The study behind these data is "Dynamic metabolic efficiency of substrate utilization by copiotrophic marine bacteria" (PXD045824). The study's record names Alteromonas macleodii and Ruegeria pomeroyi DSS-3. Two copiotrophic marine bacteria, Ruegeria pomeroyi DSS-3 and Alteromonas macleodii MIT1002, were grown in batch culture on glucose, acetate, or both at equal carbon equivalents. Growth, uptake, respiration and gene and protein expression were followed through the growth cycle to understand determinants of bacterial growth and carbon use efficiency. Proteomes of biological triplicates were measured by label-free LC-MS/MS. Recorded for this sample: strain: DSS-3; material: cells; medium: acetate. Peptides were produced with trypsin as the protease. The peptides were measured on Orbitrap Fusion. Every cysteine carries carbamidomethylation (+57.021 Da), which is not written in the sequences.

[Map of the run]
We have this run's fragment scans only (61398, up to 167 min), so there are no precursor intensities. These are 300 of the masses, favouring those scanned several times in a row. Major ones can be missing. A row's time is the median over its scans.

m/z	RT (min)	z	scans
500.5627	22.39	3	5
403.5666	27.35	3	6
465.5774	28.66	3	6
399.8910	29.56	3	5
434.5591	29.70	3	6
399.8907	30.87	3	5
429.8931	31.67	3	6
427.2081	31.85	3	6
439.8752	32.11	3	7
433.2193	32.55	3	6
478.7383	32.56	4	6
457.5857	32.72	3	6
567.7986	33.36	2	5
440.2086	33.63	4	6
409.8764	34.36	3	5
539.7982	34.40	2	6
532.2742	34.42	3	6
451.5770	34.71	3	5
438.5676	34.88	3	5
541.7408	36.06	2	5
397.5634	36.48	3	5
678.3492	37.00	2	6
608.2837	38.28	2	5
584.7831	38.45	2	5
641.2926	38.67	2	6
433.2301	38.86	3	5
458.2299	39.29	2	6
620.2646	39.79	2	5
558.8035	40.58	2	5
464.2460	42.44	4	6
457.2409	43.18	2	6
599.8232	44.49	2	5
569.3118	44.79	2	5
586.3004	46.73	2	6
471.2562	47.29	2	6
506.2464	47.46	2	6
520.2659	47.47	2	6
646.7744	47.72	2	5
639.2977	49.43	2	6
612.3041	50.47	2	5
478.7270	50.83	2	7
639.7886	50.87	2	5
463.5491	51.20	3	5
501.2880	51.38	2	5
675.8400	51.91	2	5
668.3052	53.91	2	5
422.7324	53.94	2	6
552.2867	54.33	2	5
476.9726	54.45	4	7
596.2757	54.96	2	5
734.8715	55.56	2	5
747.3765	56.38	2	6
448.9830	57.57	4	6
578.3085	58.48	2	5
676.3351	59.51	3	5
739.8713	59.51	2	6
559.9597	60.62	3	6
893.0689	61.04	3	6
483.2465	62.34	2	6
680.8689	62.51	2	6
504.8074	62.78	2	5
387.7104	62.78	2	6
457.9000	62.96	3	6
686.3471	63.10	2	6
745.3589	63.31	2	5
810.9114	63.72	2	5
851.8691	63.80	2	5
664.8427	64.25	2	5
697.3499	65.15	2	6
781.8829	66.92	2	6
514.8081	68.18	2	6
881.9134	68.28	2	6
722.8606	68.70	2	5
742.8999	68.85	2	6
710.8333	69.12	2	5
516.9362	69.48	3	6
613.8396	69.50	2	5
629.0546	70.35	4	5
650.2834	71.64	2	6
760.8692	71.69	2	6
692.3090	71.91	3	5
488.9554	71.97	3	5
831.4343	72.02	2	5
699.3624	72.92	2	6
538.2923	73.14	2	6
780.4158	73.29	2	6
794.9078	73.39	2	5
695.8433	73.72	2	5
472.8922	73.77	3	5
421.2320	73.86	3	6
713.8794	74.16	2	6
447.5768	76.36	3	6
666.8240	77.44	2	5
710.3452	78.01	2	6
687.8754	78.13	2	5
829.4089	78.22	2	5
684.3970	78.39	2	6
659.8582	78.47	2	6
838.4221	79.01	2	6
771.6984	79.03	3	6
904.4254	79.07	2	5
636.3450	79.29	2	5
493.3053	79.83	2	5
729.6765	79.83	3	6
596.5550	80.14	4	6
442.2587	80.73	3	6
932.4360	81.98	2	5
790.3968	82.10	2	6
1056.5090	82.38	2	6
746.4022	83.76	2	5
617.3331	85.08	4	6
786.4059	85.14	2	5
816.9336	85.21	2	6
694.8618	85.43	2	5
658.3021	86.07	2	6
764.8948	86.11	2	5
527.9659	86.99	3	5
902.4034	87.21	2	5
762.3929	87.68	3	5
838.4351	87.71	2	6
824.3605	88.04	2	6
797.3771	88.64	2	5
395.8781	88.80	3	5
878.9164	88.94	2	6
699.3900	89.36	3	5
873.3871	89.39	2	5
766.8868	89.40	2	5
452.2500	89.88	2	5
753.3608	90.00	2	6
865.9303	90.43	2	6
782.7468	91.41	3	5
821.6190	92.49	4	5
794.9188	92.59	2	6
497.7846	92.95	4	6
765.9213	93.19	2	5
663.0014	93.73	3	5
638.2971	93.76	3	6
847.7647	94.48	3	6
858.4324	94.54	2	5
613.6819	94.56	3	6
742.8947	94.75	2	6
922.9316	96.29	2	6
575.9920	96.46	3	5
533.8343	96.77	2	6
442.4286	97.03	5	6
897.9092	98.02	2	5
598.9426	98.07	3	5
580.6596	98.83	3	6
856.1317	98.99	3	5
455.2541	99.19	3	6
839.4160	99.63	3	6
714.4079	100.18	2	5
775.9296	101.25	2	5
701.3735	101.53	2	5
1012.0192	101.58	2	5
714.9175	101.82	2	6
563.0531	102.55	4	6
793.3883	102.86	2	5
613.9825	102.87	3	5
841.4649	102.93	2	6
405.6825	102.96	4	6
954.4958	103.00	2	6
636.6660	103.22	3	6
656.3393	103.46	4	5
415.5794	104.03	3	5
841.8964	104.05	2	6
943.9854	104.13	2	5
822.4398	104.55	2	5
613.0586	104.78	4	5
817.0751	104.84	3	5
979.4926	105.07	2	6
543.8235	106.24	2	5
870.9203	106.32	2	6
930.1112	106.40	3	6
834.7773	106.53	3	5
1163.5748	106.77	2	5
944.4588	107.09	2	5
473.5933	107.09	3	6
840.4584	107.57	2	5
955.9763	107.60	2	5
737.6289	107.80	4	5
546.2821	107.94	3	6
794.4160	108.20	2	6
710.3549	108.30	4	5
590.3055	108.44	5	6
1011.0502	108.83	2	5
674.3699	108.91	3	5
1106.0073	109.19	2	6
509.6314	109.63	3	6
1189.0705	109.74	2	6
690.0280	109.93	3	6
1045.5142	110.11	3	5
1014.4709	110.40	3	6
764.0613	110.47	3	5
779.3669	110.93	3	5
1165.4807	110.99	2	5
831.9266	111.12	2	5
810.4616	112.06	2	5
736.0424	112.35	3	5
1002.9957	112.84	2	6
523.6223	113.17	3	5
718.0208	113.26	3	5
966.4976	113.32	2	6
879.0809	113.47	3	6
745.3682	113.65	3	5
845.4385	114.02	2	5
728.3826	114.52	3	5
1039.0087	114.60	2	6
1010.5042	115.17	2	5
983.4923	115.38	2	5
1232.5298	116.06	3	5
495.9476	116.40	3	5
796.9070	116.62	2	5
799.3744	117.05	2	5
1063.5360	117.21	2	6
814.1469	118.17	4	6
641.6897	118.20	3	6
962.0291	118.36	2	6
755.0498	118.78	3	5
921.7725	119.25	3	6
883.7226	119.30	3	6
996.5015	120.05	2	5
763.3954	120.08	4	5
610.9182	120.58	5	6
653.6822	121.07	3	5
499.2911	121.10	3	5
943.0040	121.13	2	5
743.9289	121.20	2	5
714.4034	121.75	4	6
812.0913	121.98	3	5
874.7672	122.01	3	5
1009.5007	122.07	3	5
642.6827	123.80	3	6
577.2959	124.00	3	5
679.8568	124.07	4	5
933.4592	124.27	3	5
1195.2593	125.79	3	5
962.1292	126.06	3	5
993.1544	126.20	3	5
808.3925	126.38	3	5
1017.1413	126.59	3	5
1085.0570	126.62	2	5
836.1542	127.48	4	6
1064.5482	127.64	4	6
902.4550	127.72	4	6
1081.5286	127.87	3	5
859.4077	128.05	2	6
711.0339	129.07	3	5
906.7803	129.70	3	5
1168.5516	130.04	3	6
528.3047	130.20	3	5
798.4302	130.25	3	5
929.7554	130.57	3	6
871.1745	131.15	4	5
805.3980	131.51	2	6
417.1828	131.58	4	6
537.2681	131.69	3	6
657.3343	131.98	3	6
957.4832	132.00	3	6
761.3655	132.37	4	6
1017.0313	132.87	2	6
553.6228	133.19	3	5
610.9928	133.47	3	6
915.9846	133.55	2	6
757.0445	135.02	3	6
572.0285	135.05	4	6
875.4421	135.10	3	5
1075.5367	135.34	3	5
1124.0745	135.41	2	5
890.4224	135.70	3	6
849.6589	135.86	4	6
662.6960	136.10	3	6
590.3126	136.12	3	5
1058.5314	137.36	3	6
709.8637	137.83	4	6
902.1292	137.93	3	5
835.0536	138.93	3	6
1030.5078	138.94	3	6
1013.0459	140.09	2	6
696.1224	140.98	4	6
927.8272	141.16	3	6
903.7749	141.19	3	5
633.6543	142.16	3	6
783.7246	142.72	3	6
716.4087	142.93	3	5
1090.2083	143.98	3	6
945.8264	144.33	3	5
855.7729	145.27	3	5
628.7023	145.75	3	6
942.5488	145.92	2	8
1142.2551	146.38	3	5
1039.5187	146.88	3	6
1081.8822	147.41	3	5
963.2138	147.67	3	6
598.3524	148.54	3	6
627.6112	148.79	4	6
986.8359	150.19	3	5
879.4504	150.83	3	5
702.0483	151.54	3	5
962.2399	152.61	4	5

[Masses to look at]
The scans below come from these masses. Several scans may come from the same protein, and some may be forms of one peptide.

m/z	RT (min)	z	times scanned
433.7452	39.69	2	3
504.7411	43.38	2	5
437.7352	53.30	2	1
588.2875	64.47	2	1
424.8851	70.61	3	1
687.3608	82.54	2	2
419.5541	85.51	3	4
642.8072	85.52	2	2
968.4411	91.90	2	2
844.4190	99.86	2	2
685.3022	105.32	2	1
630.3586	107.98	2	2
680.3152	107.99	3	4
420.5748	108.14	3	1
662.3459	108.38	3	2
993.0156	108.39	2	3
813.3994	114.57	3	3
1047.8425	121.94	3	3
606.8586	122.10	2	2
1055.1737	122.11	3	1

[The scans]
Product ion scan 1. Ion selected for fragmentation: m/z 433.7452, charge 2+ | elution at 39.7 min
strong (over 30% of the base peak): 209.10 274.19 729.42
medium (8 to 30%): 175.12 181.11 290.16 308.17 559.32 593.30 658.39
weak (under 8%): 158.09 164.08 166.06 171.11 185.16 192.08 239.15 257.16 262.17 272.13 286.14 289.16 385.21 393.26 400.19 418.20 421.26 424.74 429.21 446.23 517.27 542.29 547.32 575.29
Top hit: HAVIGDVR
Confidence: 0.99
From: Taurine--pyruvate aminotransferase (tpa, Q5LVM7)
Peak assignments: y2 (274.19), b2 (209.10), y7 (729.42), y6 (658.39), a2 (181.11), b3-H2O (290.16), y1 (175.12), b3 (308.17), y5 (559.32), b6 (593.30), y2-NH3 (257.16), y1-NH3 (158.09), b4 (421.26), int(IGD) (286.14), y4 (446.23), b6-H2O (575.29), y4-NH3 (429.21), int(VIGD) (385.21), y5-NH3 (542.29), int(AV) (171.11), a4 (393.26), p-H2O++ (424.74)

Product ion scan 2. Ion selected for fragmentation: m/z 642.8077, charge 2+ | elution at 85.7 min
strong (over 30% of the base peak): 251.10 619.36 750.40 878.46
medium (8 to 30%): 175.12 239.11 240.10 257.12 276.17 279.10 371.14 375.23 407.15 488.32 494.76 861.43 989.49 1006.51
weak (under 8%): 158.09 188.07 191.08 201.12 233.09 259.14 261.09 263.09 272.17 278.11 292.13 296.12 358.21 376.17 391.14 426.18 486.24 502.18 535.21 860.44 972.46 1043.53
Top hit: DYQQMMLVTR
Confidence: 0.99
From: Pantothenate synthetase (panC, Q5LWR2)
Peak assignments: a2 (251.10), y7 (878.46), y6 (750.40), y5 (619.36), y4 (488.32), y2 (276.17), y3 (375.23), y8-H2O++ (494.76), y1 (175.12), y8 (1006.51), b2 (279.10), y8-NH3 (989.49), int(QQ) (257.12), b3 (407.15), y7-NH3 (861.43), b4 (535.21), y2-NH3 (259.14), int(YQ) (292.13), y7-H2O (860.44), int(VT) (201.12), b2-H2O (261.09), int(MML) (376.17), y1-NH3 (158.09), int(MM) (263.09), int(QMM) (391.14), y3-NH3 (358.21)

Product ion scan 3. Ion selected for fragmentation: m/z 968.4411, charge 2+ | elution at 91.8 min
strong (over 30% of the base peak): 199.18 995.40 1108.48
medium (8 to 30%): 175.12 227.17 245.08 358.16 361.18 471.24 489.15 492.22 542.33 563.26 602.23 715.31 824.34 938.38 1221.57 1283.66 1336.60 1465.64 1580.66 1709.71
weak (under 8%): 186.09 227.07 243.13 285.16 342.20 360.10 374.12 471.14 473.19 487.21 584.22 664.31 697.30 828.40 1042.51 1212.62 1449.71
Top hit: IIEDEDLLGNCTAMGER
Confidence: 0.99
From: Taurine--pyruvate aminotransferase (tpa, Q5LVM7)
Peak assignments: y9 (995.40), y10 (1108.48), a2 (199.18), b6 (715.31), b2 (227.17), y12 (1336.60), y11 (1221.57), y3 (361.18), y15 (1709.71), y8 (938.38), y1 (175.12), y14 (1580.66), y7 (824.34), int(IED) (358.16), y4 (492.22), int(ED) (245.08), int(EDED) (489.15), b4 (471.24), y5 (563.26), y13 (1465.64), b7 (828.40), int(DED) (360.10), y6 (664.31), b6-H2O (697.30), int(LGN) (285.16), int(IE) (243.13), int(ED-H2O) (227.07), int(DEDL) (473.19), int(DLL) (342.20), int(EDE) (374.12), int(IEDE) (487.21)

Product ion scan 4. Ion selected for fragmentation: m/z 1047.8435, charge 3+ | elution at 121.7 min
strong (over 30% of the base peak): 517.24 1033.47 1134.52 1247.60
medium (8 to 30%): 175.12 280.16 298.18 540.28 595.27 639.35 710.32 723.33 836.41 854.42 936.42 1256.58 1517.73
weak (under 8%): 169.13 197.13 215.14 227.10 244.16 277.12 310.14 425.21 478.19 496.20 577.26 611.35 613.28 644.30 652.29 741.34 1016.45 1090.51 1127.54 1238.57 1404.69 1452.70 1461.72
Top hit: EGPETVGALCLEPVTAGGGVITPPEGYWER
Confidence: 0.90
From: Taurine--pyruvate aminotransferase (tpa, Q5LVM7)
Peak assignments: y8 (1033.47), y9 (1134.52), y8++ (517.24), y10 (1247.60), b12 (1256.58), int(PVT-H2O) (280.16), y7 (936.42), y5 (710.32), y14 (1517.73), b8-H2O (723.33), b9 (854.42), b6-H2O (595.27), b9-H2O (836.41), int(PVT) (298.18), y1 (175.12), int(PV-CO) (169.13), b8 (741.34), b6 (613.28), b12-H2O (1238.57), b7-H2O (652.29), b5-H2O (496.20), int(PE) (227.10), b11 (1127.54), y8-NH3 (1016.45), int(PV) (197.13), int(IT) (215.14), b14 (1452.70)

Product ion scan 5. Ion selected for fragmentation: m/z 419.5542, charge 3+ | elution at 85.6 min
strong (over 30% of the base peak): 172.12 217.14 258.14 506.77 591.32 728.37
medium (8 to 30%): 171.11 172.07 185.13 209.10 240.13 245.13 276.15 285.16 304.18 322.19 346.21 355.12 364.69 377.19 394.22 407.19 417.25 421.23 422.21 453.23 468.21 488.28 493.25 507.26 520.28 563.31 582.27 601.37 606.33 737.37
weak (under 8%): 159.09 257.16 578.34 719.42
Top hit: MLGNLHALMEK
Confidence: 0.99
From: Taurine--pyruvate aminotransferase (tpa, Q5LVM7)
Peak assignments: a2 (217.14), y5 (591.32), y6 (728.37), y2-H2O (258.14), y9++ (506.77), int(LGN) (285.16), int(GN) (172.07), y3 (407.19), y4 (520.28), y6++ (364.69), y2 (276.15), int(LHA) (322.19), int(HA) (209.10), y10++ (563.31), int(GNLH) (422.21), int(LG) (171.11), b7 (737.37), y7++ (421.23), b2 (245.13), int(AL) (185.13), int(HALM) (453.23)
Likely interfering peptide: EADGLAVLAAAQK (3+), giving y3 (346.21), y4 (417.25), y5 (488.28), y6 (601.37)

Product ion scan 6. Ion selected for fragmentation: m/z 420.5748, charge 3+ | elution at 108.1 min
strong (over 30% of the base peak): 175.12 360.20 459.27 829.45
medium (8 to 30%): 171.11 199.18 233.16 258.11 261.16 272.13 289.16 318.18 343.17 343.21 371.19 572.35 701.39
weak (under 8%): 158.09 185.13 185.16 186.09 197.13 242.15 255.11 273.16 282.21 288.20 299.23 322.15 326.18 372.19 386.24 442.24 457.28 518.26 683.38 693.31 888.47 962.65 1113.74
Top hit: GLFLGAELVANR
Confidence: 0.99
From: Taurine--pyruvate aminotransferase (tpa, Q5LVM7)
Peak assignments: y3 (360.20), y4 (459.27), y1 (175.12), y8 (829.45), int(LF-CO) (233.16), y5 (572.35), b2 (171.11), b3 (318.18), y2 (289.16), int(LF) (261.16), int(GAE) (258.11), int(LGAE) (371.19), y6 (701.39), y3-NH3 (343.17), y2-NH3 (272.13), y1-NH3 (158.09), int(AN) (186.09), y6-H2O (683.38), y4-NH3 (442.24), int(LGA) (242.15)

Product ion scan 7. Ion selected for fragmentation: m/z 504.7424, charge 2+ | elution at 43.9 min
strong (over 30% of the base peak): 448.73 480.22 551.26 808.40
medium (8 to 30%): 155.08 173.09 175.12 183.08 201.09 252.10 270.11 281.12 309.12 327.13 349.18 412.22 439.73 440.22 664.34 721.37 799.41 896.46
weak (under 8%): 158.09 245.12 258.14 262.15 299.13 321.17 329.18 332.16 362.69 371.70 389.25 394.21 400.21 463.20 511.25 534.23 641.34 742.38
Top hit: EASGLAMSSR
Confidence: 0.99
From: Pantothenate synthetase (panC, Q5LWR2)
Peak assignments: y5 (551.26), y4 (480.22), y8 (808.40), a2 (173.09), b4-H2O (327.13), y7 (721.37), y3 (349.18), y6 (664.34), y1 (175.12), b2-H2O (183.08), y9++ (440.22), b2 (201.09), b3-H2O (270.11), int(SGL) (258.14), y3-NH3 (332.16), y2 (262.15), int(ASGL) (329.18), y2-NH3 (245.12), y1-NH3 (158.09), b6-H2O (511.25), y4-NH3 (463.20), y5-NH3 (534.23)

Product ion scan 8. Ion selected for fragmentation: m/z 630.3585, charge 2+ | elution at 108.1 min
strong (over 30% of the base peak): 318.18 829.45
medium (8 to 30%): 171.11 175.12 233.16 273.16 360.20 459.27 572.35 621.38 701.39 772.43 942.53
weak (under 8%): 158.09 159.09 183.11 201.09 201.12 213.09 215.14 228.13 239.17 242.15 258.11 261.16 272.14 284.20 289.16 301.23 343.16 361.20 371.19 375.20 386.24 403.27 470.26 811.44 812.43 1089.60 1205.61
The same neutral mass as scan 6, in a different charge state and at about the same time. Recurring here: that scan's b3, y1, y2, y3, y4, y5, y6 and y8.
Top hit: GLFLGAELVANR
Confidence: 0.99
From: Taurine--pyruvate aminotransferase (tpa, Q5LVM7)
Peak assignments: y8 (829.45), b3 (318.18), y9 (942.53), y5 (572.35), y6 (701.39), y7 (772.43), int(LF-CO) (233.16), y4 (459.27), b2 (171.11), y3 (360.20), y1 (175.12), y10 (1089.60), int(LGAE) (371.19), int(LF) (261.16), y2 (289.16), int(GAE) (258.11), y8-NH3 (812.43), y2-NH3 (272.14), y8-H2O (811.44), int(LGA) (242.15), y1-NH3 (158.09), int(AE) (201.09), int(LVA) (284.20)

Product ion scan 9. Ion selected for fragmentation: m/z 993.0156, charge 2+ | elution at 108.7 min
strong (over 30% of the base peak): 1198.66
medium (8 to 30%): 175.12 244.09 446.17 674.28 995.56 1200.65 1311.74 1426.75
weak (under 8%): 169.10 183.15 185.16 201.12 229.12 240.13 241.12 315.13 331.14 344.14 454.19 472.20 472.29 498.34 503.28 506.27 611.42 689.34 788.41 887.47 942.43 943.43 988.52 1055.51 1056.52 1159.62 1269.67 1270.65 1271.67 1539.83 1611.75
Top hit: MAQDLDIPITVVGCPTVR
Confidence: 0.99
From: Pantothenate synthetase (panC, Q5LWR2)
Peak assignments: y11 (1198.66), y13 (1426.75), y1 (175.12), y12 (1311.74), b4 (446.17), b6 (674.28), int(QD) (244.09), y6 (689.34), b3 (331.14), y4 (472.29), int(AQD) (315.13), y9 (988.52), int(QDLD) (472.20), y7 (788.41), y8 (887.47), int(DL) (229.12), int(TV) (201.12), int(DLD) (344.14), y14 (1539.83)

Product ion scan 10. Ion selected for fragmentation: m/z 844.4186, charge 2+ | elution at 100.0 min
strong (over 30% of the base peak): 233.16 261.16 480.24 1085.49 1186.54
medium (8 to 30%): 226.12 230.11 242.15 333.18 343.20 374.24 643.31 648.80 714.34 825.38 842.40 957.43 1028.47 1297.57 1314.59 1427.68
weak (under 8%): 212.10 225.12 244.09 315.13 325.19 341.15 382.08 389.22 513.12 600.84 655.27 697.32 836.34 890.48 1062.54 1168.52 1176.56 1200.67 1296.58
Top hit: LFLQTGADQAYFGEK
Confidence: 0.99
From: Pantothenate synthetase (panC, Q5LWR2)
Peak assignments: b2 (261.16), a2 (233.16), y11 (1186.54), y10 (1085.49), y4 (480.24), int(LQ) (242.15), y5 (643.31), y3 (333.18), y12-NH3 (1297.57), y7 (842.40), y6 (714.34), y8 (957.43), y13 (1427.68), b3 (374.24), y12 (1314.59), y12-H2O++ (648.80), y9 (1028.47), int(LQT) (343.20), y7-NH3 (825.38), int(QT) (230.11), int(FLQ) (389.22), int(DQ) (244.09), int(LQT-H2O) (325.19), int(QT-H2O) (212.10), y11-H2O (1168.52), int(ADQ) (315.13), y12-H2O (1296.58), y6-NH3 (697.32)

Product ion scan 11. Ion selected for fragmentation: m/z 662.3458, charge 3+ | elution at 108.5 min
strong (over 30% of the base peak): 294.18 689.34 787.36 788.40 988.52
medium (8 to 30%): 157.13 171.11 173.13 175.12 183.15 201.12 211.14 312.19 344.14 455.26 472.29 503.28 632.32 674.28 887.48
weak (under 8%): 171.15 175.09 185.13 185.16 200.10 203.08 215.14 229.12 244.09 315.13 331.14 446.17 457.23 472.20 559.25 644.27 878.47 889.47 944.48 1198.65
The same neutral mass as scan 9, in a different charge state and at about the same time. Shared peaks include that scan's b6, y1, y4, y6, y7, y8, y9 and y11.
Top hit: MAQDLDIPITVVGCPTVR
Confidence: 0.99
From: Pantothenate synthetase (panC, Q5LWR2)
Peak assignments: y6 (689.34), y7 (788.40), int(PIT-H2O) (294.18), y9 (988.52), b7 (787.36), y1 (175.12), b6 (674.28), y4 (472.29), y8 (887.48), int(IP-CO) (183.15), int(TV-CO) (173.13), int(TV) (201.12), y5 (632.32), int(PIT) (312.19), int(IP) (211.14), y4-NH3 (455.26), int(DLD) (344.14), int(QDLD) (472.20), b4 (446.17), int(DL) (229.12), b3 (331.14), y11 (1198.65), int(QD) (244.09), b2 (203.08), b5 (559.25), int(IT) (215.14), int(DLDI) (457.23), a2 (175.09), int(AQ) (200.10), int(AQD) (315.13)

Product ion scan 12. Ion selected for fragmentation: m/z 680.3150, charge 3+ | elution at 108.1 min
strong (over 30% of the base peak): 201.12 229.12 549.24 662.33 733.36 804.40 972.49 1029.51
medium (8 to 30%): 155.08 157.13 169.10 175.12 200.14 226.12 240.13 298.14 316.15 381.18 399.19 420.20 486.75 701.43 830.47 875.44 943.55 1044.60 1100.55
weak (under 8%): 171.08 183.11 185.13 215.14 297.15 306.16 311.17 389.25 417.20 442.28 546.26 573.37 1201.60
Top hit: DISTFGGCTAGPAAALENMR
Confidence: 0.99
From: Taurine--pyruvate aminotransferase (tpa, Q5LVM7)
Peak assignments: a2 (201.12), y6 (733.36), y7 (804.40), y10 (1029.51), b2 (229.12), y5 (662.33), y9 (972.49), y4 (549.24), y8 (875.44), y1 (175.12), b4-H2O (399.19), y3 (420.20), y11 (1100.55), y9++ (486.75), int(PA) (169.10), b3 (316.15), b3-H2O (298.14), int(GP) (155.08), int(AGP) (226.12), int(AL-CO) (157.13), int(PAA) (240.13), y12 (1201.60), b4 (417.20), int(AL) (185.13), int(AGPA) (297.15), y2 (306.16), int(PAAA) (311.17), b5-H2O (546.26)

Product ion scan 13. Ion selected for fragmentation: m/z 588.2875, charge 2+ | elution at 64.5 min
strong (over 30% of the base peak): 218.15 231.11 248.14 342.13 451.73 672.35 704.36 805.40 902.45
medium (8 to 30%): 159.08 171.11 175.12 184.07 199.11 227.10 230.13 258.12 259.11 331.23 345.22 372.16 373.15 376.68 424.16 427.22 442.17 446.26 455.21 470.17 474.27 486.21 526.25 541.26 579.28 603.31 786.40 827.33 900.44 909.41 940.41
Top hit: QFNNPEDLAK
Confidence: 0.99
From: Pantothenate synthetase (panC, Q5LWR2)
Peak assignments: y6 (672.35), int(PED) (342.13), a2 (248.14), y2 (218.15), b7-H2O (827.33), p-H2O++ (579.28), y8 (900.44), y3 (331.23), b2-NH3 (259.11), b3-NH3 (373.15), y4 (446.26), b4-H2O (486.21), int(PEDL) (455.21), b2-H2O (258.12), y7 (786.40), int(PEDLA) (526.25), b3-H2O (372.16), b8-H2O (940.41)
Likely interfering peptide: TGLPTTEEGLR (2+), giving b2 (159.08), y1 (175.12), y3 (345.22), y4 (474.27), y5 (603.31), y6 (704.36), y7 (805.40), y8 (902.45)

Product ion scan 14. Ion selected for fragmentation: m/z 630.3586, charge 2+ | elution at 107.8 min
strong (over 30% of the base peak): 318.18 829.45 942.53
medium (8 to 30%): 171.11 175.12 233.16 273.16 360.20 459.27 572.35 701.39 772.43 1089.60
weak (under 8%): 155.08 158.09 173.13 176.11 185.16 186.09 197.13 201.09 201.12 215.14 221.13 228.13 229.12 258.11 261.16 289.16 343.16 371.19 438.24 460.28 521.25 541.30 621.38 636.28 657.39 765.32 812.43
The same neutral mass as scan 6, at another charge and at about the same time. Recurring here: scan 6's b3, y1, y2, y3, y4, y5, y6 and y8.
Top hit: GLFLGAELVANR
Confidence: 0.99
From: Taurine--pyruvate aminotransferase (tpa, Q5LVM7)
Peak assignments: y8 (829.45), b3 (318.18), y9 (942.53), y5 (572.35), y7 (772.43), y6 (701.39), b2 (171.11), int(LF-CO) (233.16), y4 (459.27), y1 (175.12), y3 (360.20), y10 (1089.60), int(LF) (261.16), int(LGAE) (371.19), y2 (289.16), y8-NH3 (812.43), int(GAE) (258.11), int(AN) (186.09), int(AE) (201.09), y1-NH3 (158.09)

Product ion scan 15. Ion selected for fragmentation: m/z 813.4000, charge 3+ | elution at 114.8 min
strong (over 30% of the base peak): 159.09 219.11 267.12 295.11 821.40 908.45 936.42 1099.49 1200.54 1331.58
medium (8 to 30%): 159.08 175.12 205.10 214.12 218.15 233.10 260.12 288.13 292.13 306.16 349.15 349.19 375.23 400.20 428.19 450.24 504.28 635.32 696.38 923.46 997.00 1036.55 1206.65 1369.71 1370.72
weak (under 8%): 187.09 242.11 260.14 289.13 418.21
Top hit: TGTWFGYQQYGIKPDFVTMAK
Confidence: 0.99
From: Taurine--pyruvate aminotransferase (tpa, Q5LVM7)
Peak assignments: immonium W (159.09), y8 (908.45), y16++ (923.46), y17++ (997.00), b2 (159.08), y11 (1206.65), b4-H2O (428.19), y2 (218.15), y9 (1036.55), y4 (450.24), y12 13C (1370.72), y12 (1369.71), b3 (260.12), int(GYQ) (349.15), y6 (696.38), y3 (349.19)

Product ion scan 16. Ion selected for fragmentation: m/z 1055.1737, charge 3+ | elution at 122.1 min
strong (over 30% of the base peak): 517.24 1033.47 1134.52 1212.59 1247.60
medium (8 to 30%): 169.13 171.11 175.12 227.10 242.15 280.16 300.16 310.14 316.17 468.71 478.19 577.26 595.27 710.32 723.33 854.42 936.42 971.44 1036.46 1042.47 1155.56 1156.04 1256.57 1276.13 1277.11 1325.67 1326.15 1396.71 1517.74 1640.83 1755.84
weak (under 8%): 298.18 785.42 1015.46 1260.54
Top hit: EGPETVGALCLEPVTAGGGVITPPEGYWER + a sodium ion in place of a proton (+21.982 Da) (site open)
Confidence: 0.40
Lower-ranked matches: another sequence or form (confidence 0.60)
From: Taurine--pyruvate aminotransferase (tpa, Q5LVM7), if the peptide is right
Peak assignments: y8 (1033.47), y8++ (517.24), y10 (1247.60), y9 (1134.52), y24++ (1276.13), y25++ (1325.67), y5 (710.32), int(GAL) (242.15), int(PVT-H2O) (280.16), y7 (936.42), y14 (1517.74), y1 (175.12), y21++ (1155.56), b6-H2O (595.27), int(PE) (227.10), y7++ (468.71), b9 (854.42), b8-H2O (723.33), int(PVT) (298.18), y8-H2O (1015.46), b12-H2O (1260.54)

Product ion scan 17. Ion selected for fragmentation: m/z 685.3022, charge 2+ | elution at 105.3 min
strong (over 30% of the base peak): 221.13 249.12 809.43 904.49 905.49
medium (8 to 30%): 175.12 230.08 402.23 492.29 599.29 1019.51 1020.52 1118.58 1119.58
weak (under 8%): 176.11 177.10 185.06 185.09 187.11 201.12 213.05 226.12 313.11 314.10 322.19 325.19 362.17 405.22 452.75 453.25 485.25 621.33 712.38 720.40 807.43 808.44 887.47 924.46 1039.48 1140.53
Top hit: DNTDDPLNYFR
Confidence: 0.99
From: Taurine--pyruvate aminotransferase (tpa, Q5LVM7)
Peak assignments: y6 (809.43), y1 (175.12), b2 (230.08), y4 (599.29), y7 (924.46), y3 (485.25), y2 (322.19), y8 (1039.48), int(PLN) (325.19), b2-NH3 (213.05), y9 (1140.53), b3-NH3 (314.10), y5 (712.38), y6++ (405.22), b3-H2O (313.11)
Likely interfering peptide: TFVDPSVEFGLR (2+), giving b2 (249.12), y4 (492.29), y5 (621.33), y6 (720.40), y7 (807.43), y8 (904.49), y9 (1019.51), y10 (1118.58)

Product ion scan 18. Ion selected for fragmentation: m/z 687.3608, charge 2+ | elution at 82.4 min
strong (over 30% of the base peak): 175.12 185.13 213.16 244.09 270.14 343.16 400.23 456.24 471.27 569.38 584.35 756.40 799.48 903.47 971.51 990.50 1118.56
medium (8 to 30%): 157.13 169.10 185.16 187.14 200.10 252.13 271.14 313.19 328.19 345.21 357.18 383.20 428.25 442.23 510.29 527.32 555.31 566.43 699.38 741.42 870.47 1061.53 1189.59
Top hit: LAAGASFGDLAPGAR
Confidence: 0.99
From: Pantothenate synthetase (panC, Q5LWR2)
Peak assignments: y8 (756.40), y10 (990.50), y4 (400.23), y6 (584.35), b2 (185.13), y1 (175.12), y12 (1118.56), y5 (471.27), int(GDLA) (357.18), int(AAG) (200.10), a2 (157.13), y13 (1189.59), int(AAGA) (271.14), y11 (1061.53), y7 (699.38), b4 (313.19), int(AP) (169.10)
Likely interfering peptide: VSTLTEGDPALLR (2+), giving y5 (569.38), y7 (741.42), y8 (870.47), y9 (971.51)

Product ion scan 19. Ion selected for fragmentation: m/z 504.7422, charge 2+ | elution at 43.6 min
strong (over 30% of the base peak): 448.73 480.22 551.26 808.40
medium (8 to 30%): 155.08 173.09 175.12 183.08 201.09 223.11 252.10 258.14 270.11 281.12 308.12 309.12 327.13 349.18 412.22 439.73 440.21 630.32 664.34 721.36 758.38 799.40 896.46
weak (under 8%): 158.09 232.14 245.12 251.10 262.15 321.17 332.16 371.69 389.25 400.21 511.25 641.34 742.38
Same precursor as scan 7 and at about the same time. Shared peaks include scan 7's y1, y2, y3, y4, y5, y6, y7 and y8.
Top hit: EASGLAMSSR
Confidence: 0.99
From: Pantothenate synthetase (panC, Q5LWR2)
Peak assignments: y5 (551.26), y4 (480.22), y8 (808.40), b4-H2O (327.13), y3 (349.18), y7 (721.36), a2 (173.09), y6 (664.34), y1 (175.12), b2 (201.09), b2-H2O (183.08), b3-H2O (270.11), int(SGL) (258.14), y3-NH3 (332.16), y1-NH3 (158.09), y2 (262.15), y2-NH3 (245.12), b6-H2O (511.25)

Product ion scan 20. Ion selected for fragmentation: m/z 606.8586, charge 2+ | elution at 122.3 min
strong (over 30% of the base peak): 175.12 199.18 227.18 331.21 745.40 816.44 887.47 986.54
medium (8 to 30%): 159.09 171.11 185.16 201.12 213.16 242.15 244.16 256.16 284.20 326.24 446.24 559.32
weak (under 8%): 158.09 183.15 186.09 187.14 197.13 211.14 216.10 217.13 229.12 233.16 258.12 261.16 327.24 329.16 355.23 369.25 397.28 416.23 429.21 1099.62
Top hit: LLVAAWLDGVR
Confidence: 0.99
From: Pantothenate synthetase (panC, Q5LWR2)
Peak assignments: b2 (227.18), a2 (199.18), y8 (887.47), y9 (986.54), y3 (331.21), y7 (816.44), y6 (745.40), y1 (175.12), y5 (559.32), immonium W (159.09), int(VA) (171.11), b3 (326.24), y4 (446.24), int(VAA) (242.15), int(LV-CO) (185.16), int(LV) (213.16), int(LVA) (284.20), int(LD-CO) (201.12), int(AW) (258.12), b4 (397.28), int(LVAA) (355.23), y4-NH3 (429.21), y1-NH3 (158.09), int(AAW) (329.16), y10 (1099.62), int(LD) (229.12)

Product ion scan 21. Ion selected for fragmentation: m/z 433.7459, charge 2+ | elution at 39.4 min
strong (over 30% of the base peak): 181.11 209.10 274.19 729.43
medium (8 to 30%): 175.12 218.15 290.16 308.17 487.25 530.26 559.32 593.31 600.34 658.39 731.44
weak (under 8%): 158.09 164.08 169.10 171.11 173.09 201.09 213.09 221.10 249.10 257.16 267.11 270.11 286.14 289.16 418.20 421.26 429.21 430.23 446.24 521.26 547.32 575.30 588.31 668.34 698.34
Same precursor as scan 1 and at about the same time. The peaks in common include scan 1's b4, b6, y1, y2, y4, y5, y6 and y7.
Top hit: HAVIGDVR
Confidence: 0.99
From: Taurine--pyruvate aminotransferase (tpa, Q5LVM7)
Peak assignments: y2 (274.19), b2 (209.10), y7 (729.43), a2 (181.11), y6 (658.39), y1 (175.12), b3-H2O (290.16), b3 (308.17), y5 (559.32), b6 (593.31), y1-NH3 (158.09), y2-NH3 (257.16), y4 (446.24), b6-H2O (575.30), int(IGD) (286.14), b4 (421.26), int(AV) (171.11), y4-NH3 (429.21)
Likely interfering peptide: KNGTEPALGPDAK (3+), giving y2 (218.15), y4 (430.23), y5 (487.25), b5 (530.26), b7 (698.34)

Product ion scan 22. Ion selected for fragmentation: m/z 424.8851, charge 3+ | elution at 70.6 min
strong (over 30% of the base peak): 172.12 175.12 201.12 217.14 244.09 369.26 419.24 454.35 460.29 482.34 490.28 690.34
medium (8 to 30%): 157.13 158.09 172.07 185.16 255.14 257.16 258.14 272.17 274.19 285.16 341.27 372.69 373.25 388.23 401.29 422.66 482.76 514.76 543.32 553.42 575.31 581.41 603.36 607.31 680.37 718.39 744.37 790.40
Compared with scan 5, the neutral mass is about 15.99 Da heavier. Moved by the same mass, divided by the ion's charge: that scan's y5 to 607.31, y6 to 744.37, y6++ to 372.69, y9++ to 514.76.
Top hit: MLGNLHALM(ox)EK
Confidence: 0.90
From: Taurine--pyruvate aminotransferase (tpa, Q5LVM7)
Peak assignments: a2 (217.14), y5 (607.31), y6++ (372.69), y5-CH4SO (543.32), y6 (744.37), y6-CH4SO (680.37), y9++ (514.76), y9-CH4SO++ (482.76), y2-H2O (258.14)
Likely interfering peptide: RVILVDDSVVR (3+), giving y1 (175.12), y2 (274.19), b3 (369.26), y3 (373.25), y4 (460.29), b4 (482.34), y5 (575.31), b5 (581.41), y6 (690.34)

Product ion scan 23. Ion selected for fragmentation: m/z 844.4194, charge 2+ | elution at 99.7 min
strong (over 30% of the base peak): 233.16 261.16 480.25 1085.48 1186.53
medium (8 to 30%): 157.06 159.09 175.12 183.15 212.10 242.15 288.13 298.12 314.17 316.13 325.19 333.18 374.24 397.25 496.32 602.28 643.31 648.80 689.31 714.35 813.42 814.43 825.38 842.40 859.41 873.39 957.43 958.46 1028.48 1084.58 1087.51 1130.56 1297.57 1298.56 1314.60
The same precursor as scan 10 and at about the same time. Shared peaks include that scan's y5, y6, y7, y8, y9, y10, y11 and y12.
Top hit: LFLQTGADQAYFGEK
Confidence: 0.99
From: Pantothenate synthetase (panC, Q5LWR2)
Peak assignments: b2 (261.16), a2 (233.16), y11 (1186.53), y4 (480.25), y10 (1085.48), int(LQ) (242.15), y5 (643.31), y3 (333.18), y8 (957.43), b3 (374.24), y6 (714.35), y12-NH3 (1297.57), y12 (1314.60), y7 (842.40), y9 (1028.48), y7-NH3 (825.38), y12-H2O++ (648.80)
Likely interfering peptide: IAEMLTAVGLSPDDAGK (2+), giving b3 (314.17), y6 (602.28), y7 (689.31), y9 (859.41)

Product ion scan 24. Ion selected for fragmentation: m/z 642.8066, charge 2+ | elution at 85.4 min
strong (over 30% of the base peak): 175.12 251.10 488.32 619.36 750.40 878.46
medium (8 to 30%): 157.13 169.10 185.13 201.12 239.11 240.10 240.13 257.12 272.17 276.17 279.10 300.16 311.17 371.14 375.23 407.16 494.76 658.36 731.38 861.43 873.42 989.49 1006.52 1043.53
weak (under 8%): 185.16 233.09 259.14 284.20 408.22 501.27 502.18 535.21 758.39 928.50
The same precursor as scan 2 and at about the same time. Shared peaks include that scan's y1, y2, y3, y4, y5, y6, y7 and y8.
Top hit: DYQQMMLVTR
Confidence: 0.99
From: Pantothenate synthetase (panC, Q5LWR2)
Peak assignments: a2 (251.10), y7 (878.46), y6 (750.40), y5 (619.36), y1 (175.12), y4 (488.32), y8-H2O++ (494.76), y3 (375.23), y8 (1006.52), y2 (276.17), b2 (279.10), y8-NH3 (989.49), int(QQ) (257.12), b3 (407.16), int(VT) (201.12), y7-NH3 (861.43), y2-NH3 (259.14), b4 (535.21)
Likely interfering peptide: LADIDAWSAPAR (2+), giving b2 (185.13), b3 (300.16), y5 (501.27), y7 (758.39), y8 (873.42)

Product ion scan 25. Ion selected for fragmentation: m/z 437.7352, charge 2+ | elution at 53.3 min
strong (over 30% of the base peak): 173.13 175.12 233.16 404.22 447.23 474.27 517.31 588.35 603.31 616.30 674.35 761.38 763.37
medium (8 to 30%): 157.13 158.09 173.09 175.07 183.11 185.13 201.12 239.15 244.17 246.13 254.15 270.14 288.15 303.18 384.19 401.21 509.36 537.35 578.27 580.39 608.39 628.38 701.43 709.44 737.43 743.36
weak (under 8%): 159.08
Top hit: LSAEGLER
Confidence: 0.99
From: Pantothenate synthetase (panC, Q5LWR2)
Peak assignments: y7 (761.38), y6 (674.35), y4 (474.27), y1 (175.12), a2 (173.13), y5 (603.31), b2 (201.12), b2-H2O (183.11), a3 (244.17), b3-H2O (254.15), y1-NH3 (158.09), y7-H2O (743.36), int(SA) (159.08)

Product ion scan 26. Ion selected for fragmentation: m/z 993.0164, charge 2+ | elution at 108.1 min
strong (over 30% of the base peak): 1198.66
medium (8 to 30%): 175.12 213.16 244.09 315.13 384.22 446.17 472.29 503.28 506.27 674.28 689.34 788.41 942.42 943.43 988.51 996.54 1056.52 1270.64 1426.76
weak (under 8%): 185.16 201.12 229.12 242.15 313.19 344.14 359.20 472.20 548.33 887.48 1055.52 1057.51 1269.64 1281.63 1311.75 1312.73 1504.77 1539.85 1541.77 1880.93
Same precursor as scan 9. Shared peaks include scan 9's y6, y7, y8, y9, y11, y12, y13 and y14.
Top hit: MAQDLDIPITVVGCPTVR
Confidence: 0.99
From: Pantothenate synthetase (panC, Q5LWR2)
Peak assignments: y11 (1198.66), y13 (1426.76), y1 (175.12), b4 (446.17), b6 (674.28), y7 (788.41), y6 (689.34), int(QD) (244.09), y9 (988.51), y4 (472.29), int(AQD) (315.13), int(TV) (201.12), int(QDLD) (472.20), int(DL) (229.12), y8 (887.48), y12 (1311.75), y14 (1539.85)

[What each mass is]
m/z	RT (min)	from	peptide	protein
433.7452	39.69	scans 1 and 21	HAVIGDVR	tpa
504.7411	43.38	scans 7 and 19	EASGLAMSSR	panC
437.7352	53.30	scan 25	LSAEGLER	panC
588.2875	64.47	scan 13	QFNNPEDLAK	panC
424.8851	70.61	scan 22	MLGNLHALM(ox)EK	tpa
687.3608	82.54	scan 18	LAAGASFGDLAPGAR	panC
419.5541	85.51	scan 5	MLGNLHALMEK	tpa
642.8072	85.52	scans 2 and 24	DYQQMMLVTR	panC
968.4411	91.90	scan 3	IIEDEDLLGNCTAMGER	tpa
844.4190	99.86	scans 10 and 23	LFLQTGADQAYFGEK	panC
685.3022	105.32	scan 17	DNTDDPLNYFR	tpa
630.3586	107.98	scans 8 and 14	GLFLGAELVANR	tpa
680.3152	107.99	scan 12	DISTFGGCTAGPAAALENMR	tpa
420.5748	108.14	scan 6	GLFLGAELVANR	tpa
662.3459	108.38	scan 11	MAQDLDIPITVVGCPTVR	panC
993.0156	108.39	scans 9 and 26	MAQDLDIPITVVGCPTVR	panC
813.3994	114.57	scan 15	TGTWFGYQQYGIKPDFVTMAK	tpa
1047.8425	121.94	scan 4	EGPETVGALCLEPVTAGGGVITPPEGYWER	tpa
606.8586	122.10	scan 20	LLVAAWLDGVR	panC
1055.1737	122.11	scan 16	EGPETVGALCLEPVTAGGGVITPPEGYWER with a sodium ion in place of a proton (+21.982 Da); the site is not settled (only a guess)	tpa, if the peptide is right

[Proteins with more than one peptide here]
- Scans 1, 3, 4, 5, 6, 8, 12, 14, 15, 17, 21 and 22: 8 peptides of Taurine--pyruvate aminotransferase (tpa, Q5LVM7). These scans cover residues 220-249, 273-293, 317-383 and 386-397 of its 465 residues. Scan 16 may belong here too.
- Scans 2, 7, 9, 10, 11, 13, 18, 19, 20, 23, 24, 25 and 26: 8 peptides of Pantothenate synthetase (panC, Q5LWR2). These scans cover residues 63-72, 137-189, 193-200, 215-229 and 263-273 of its 285 residues.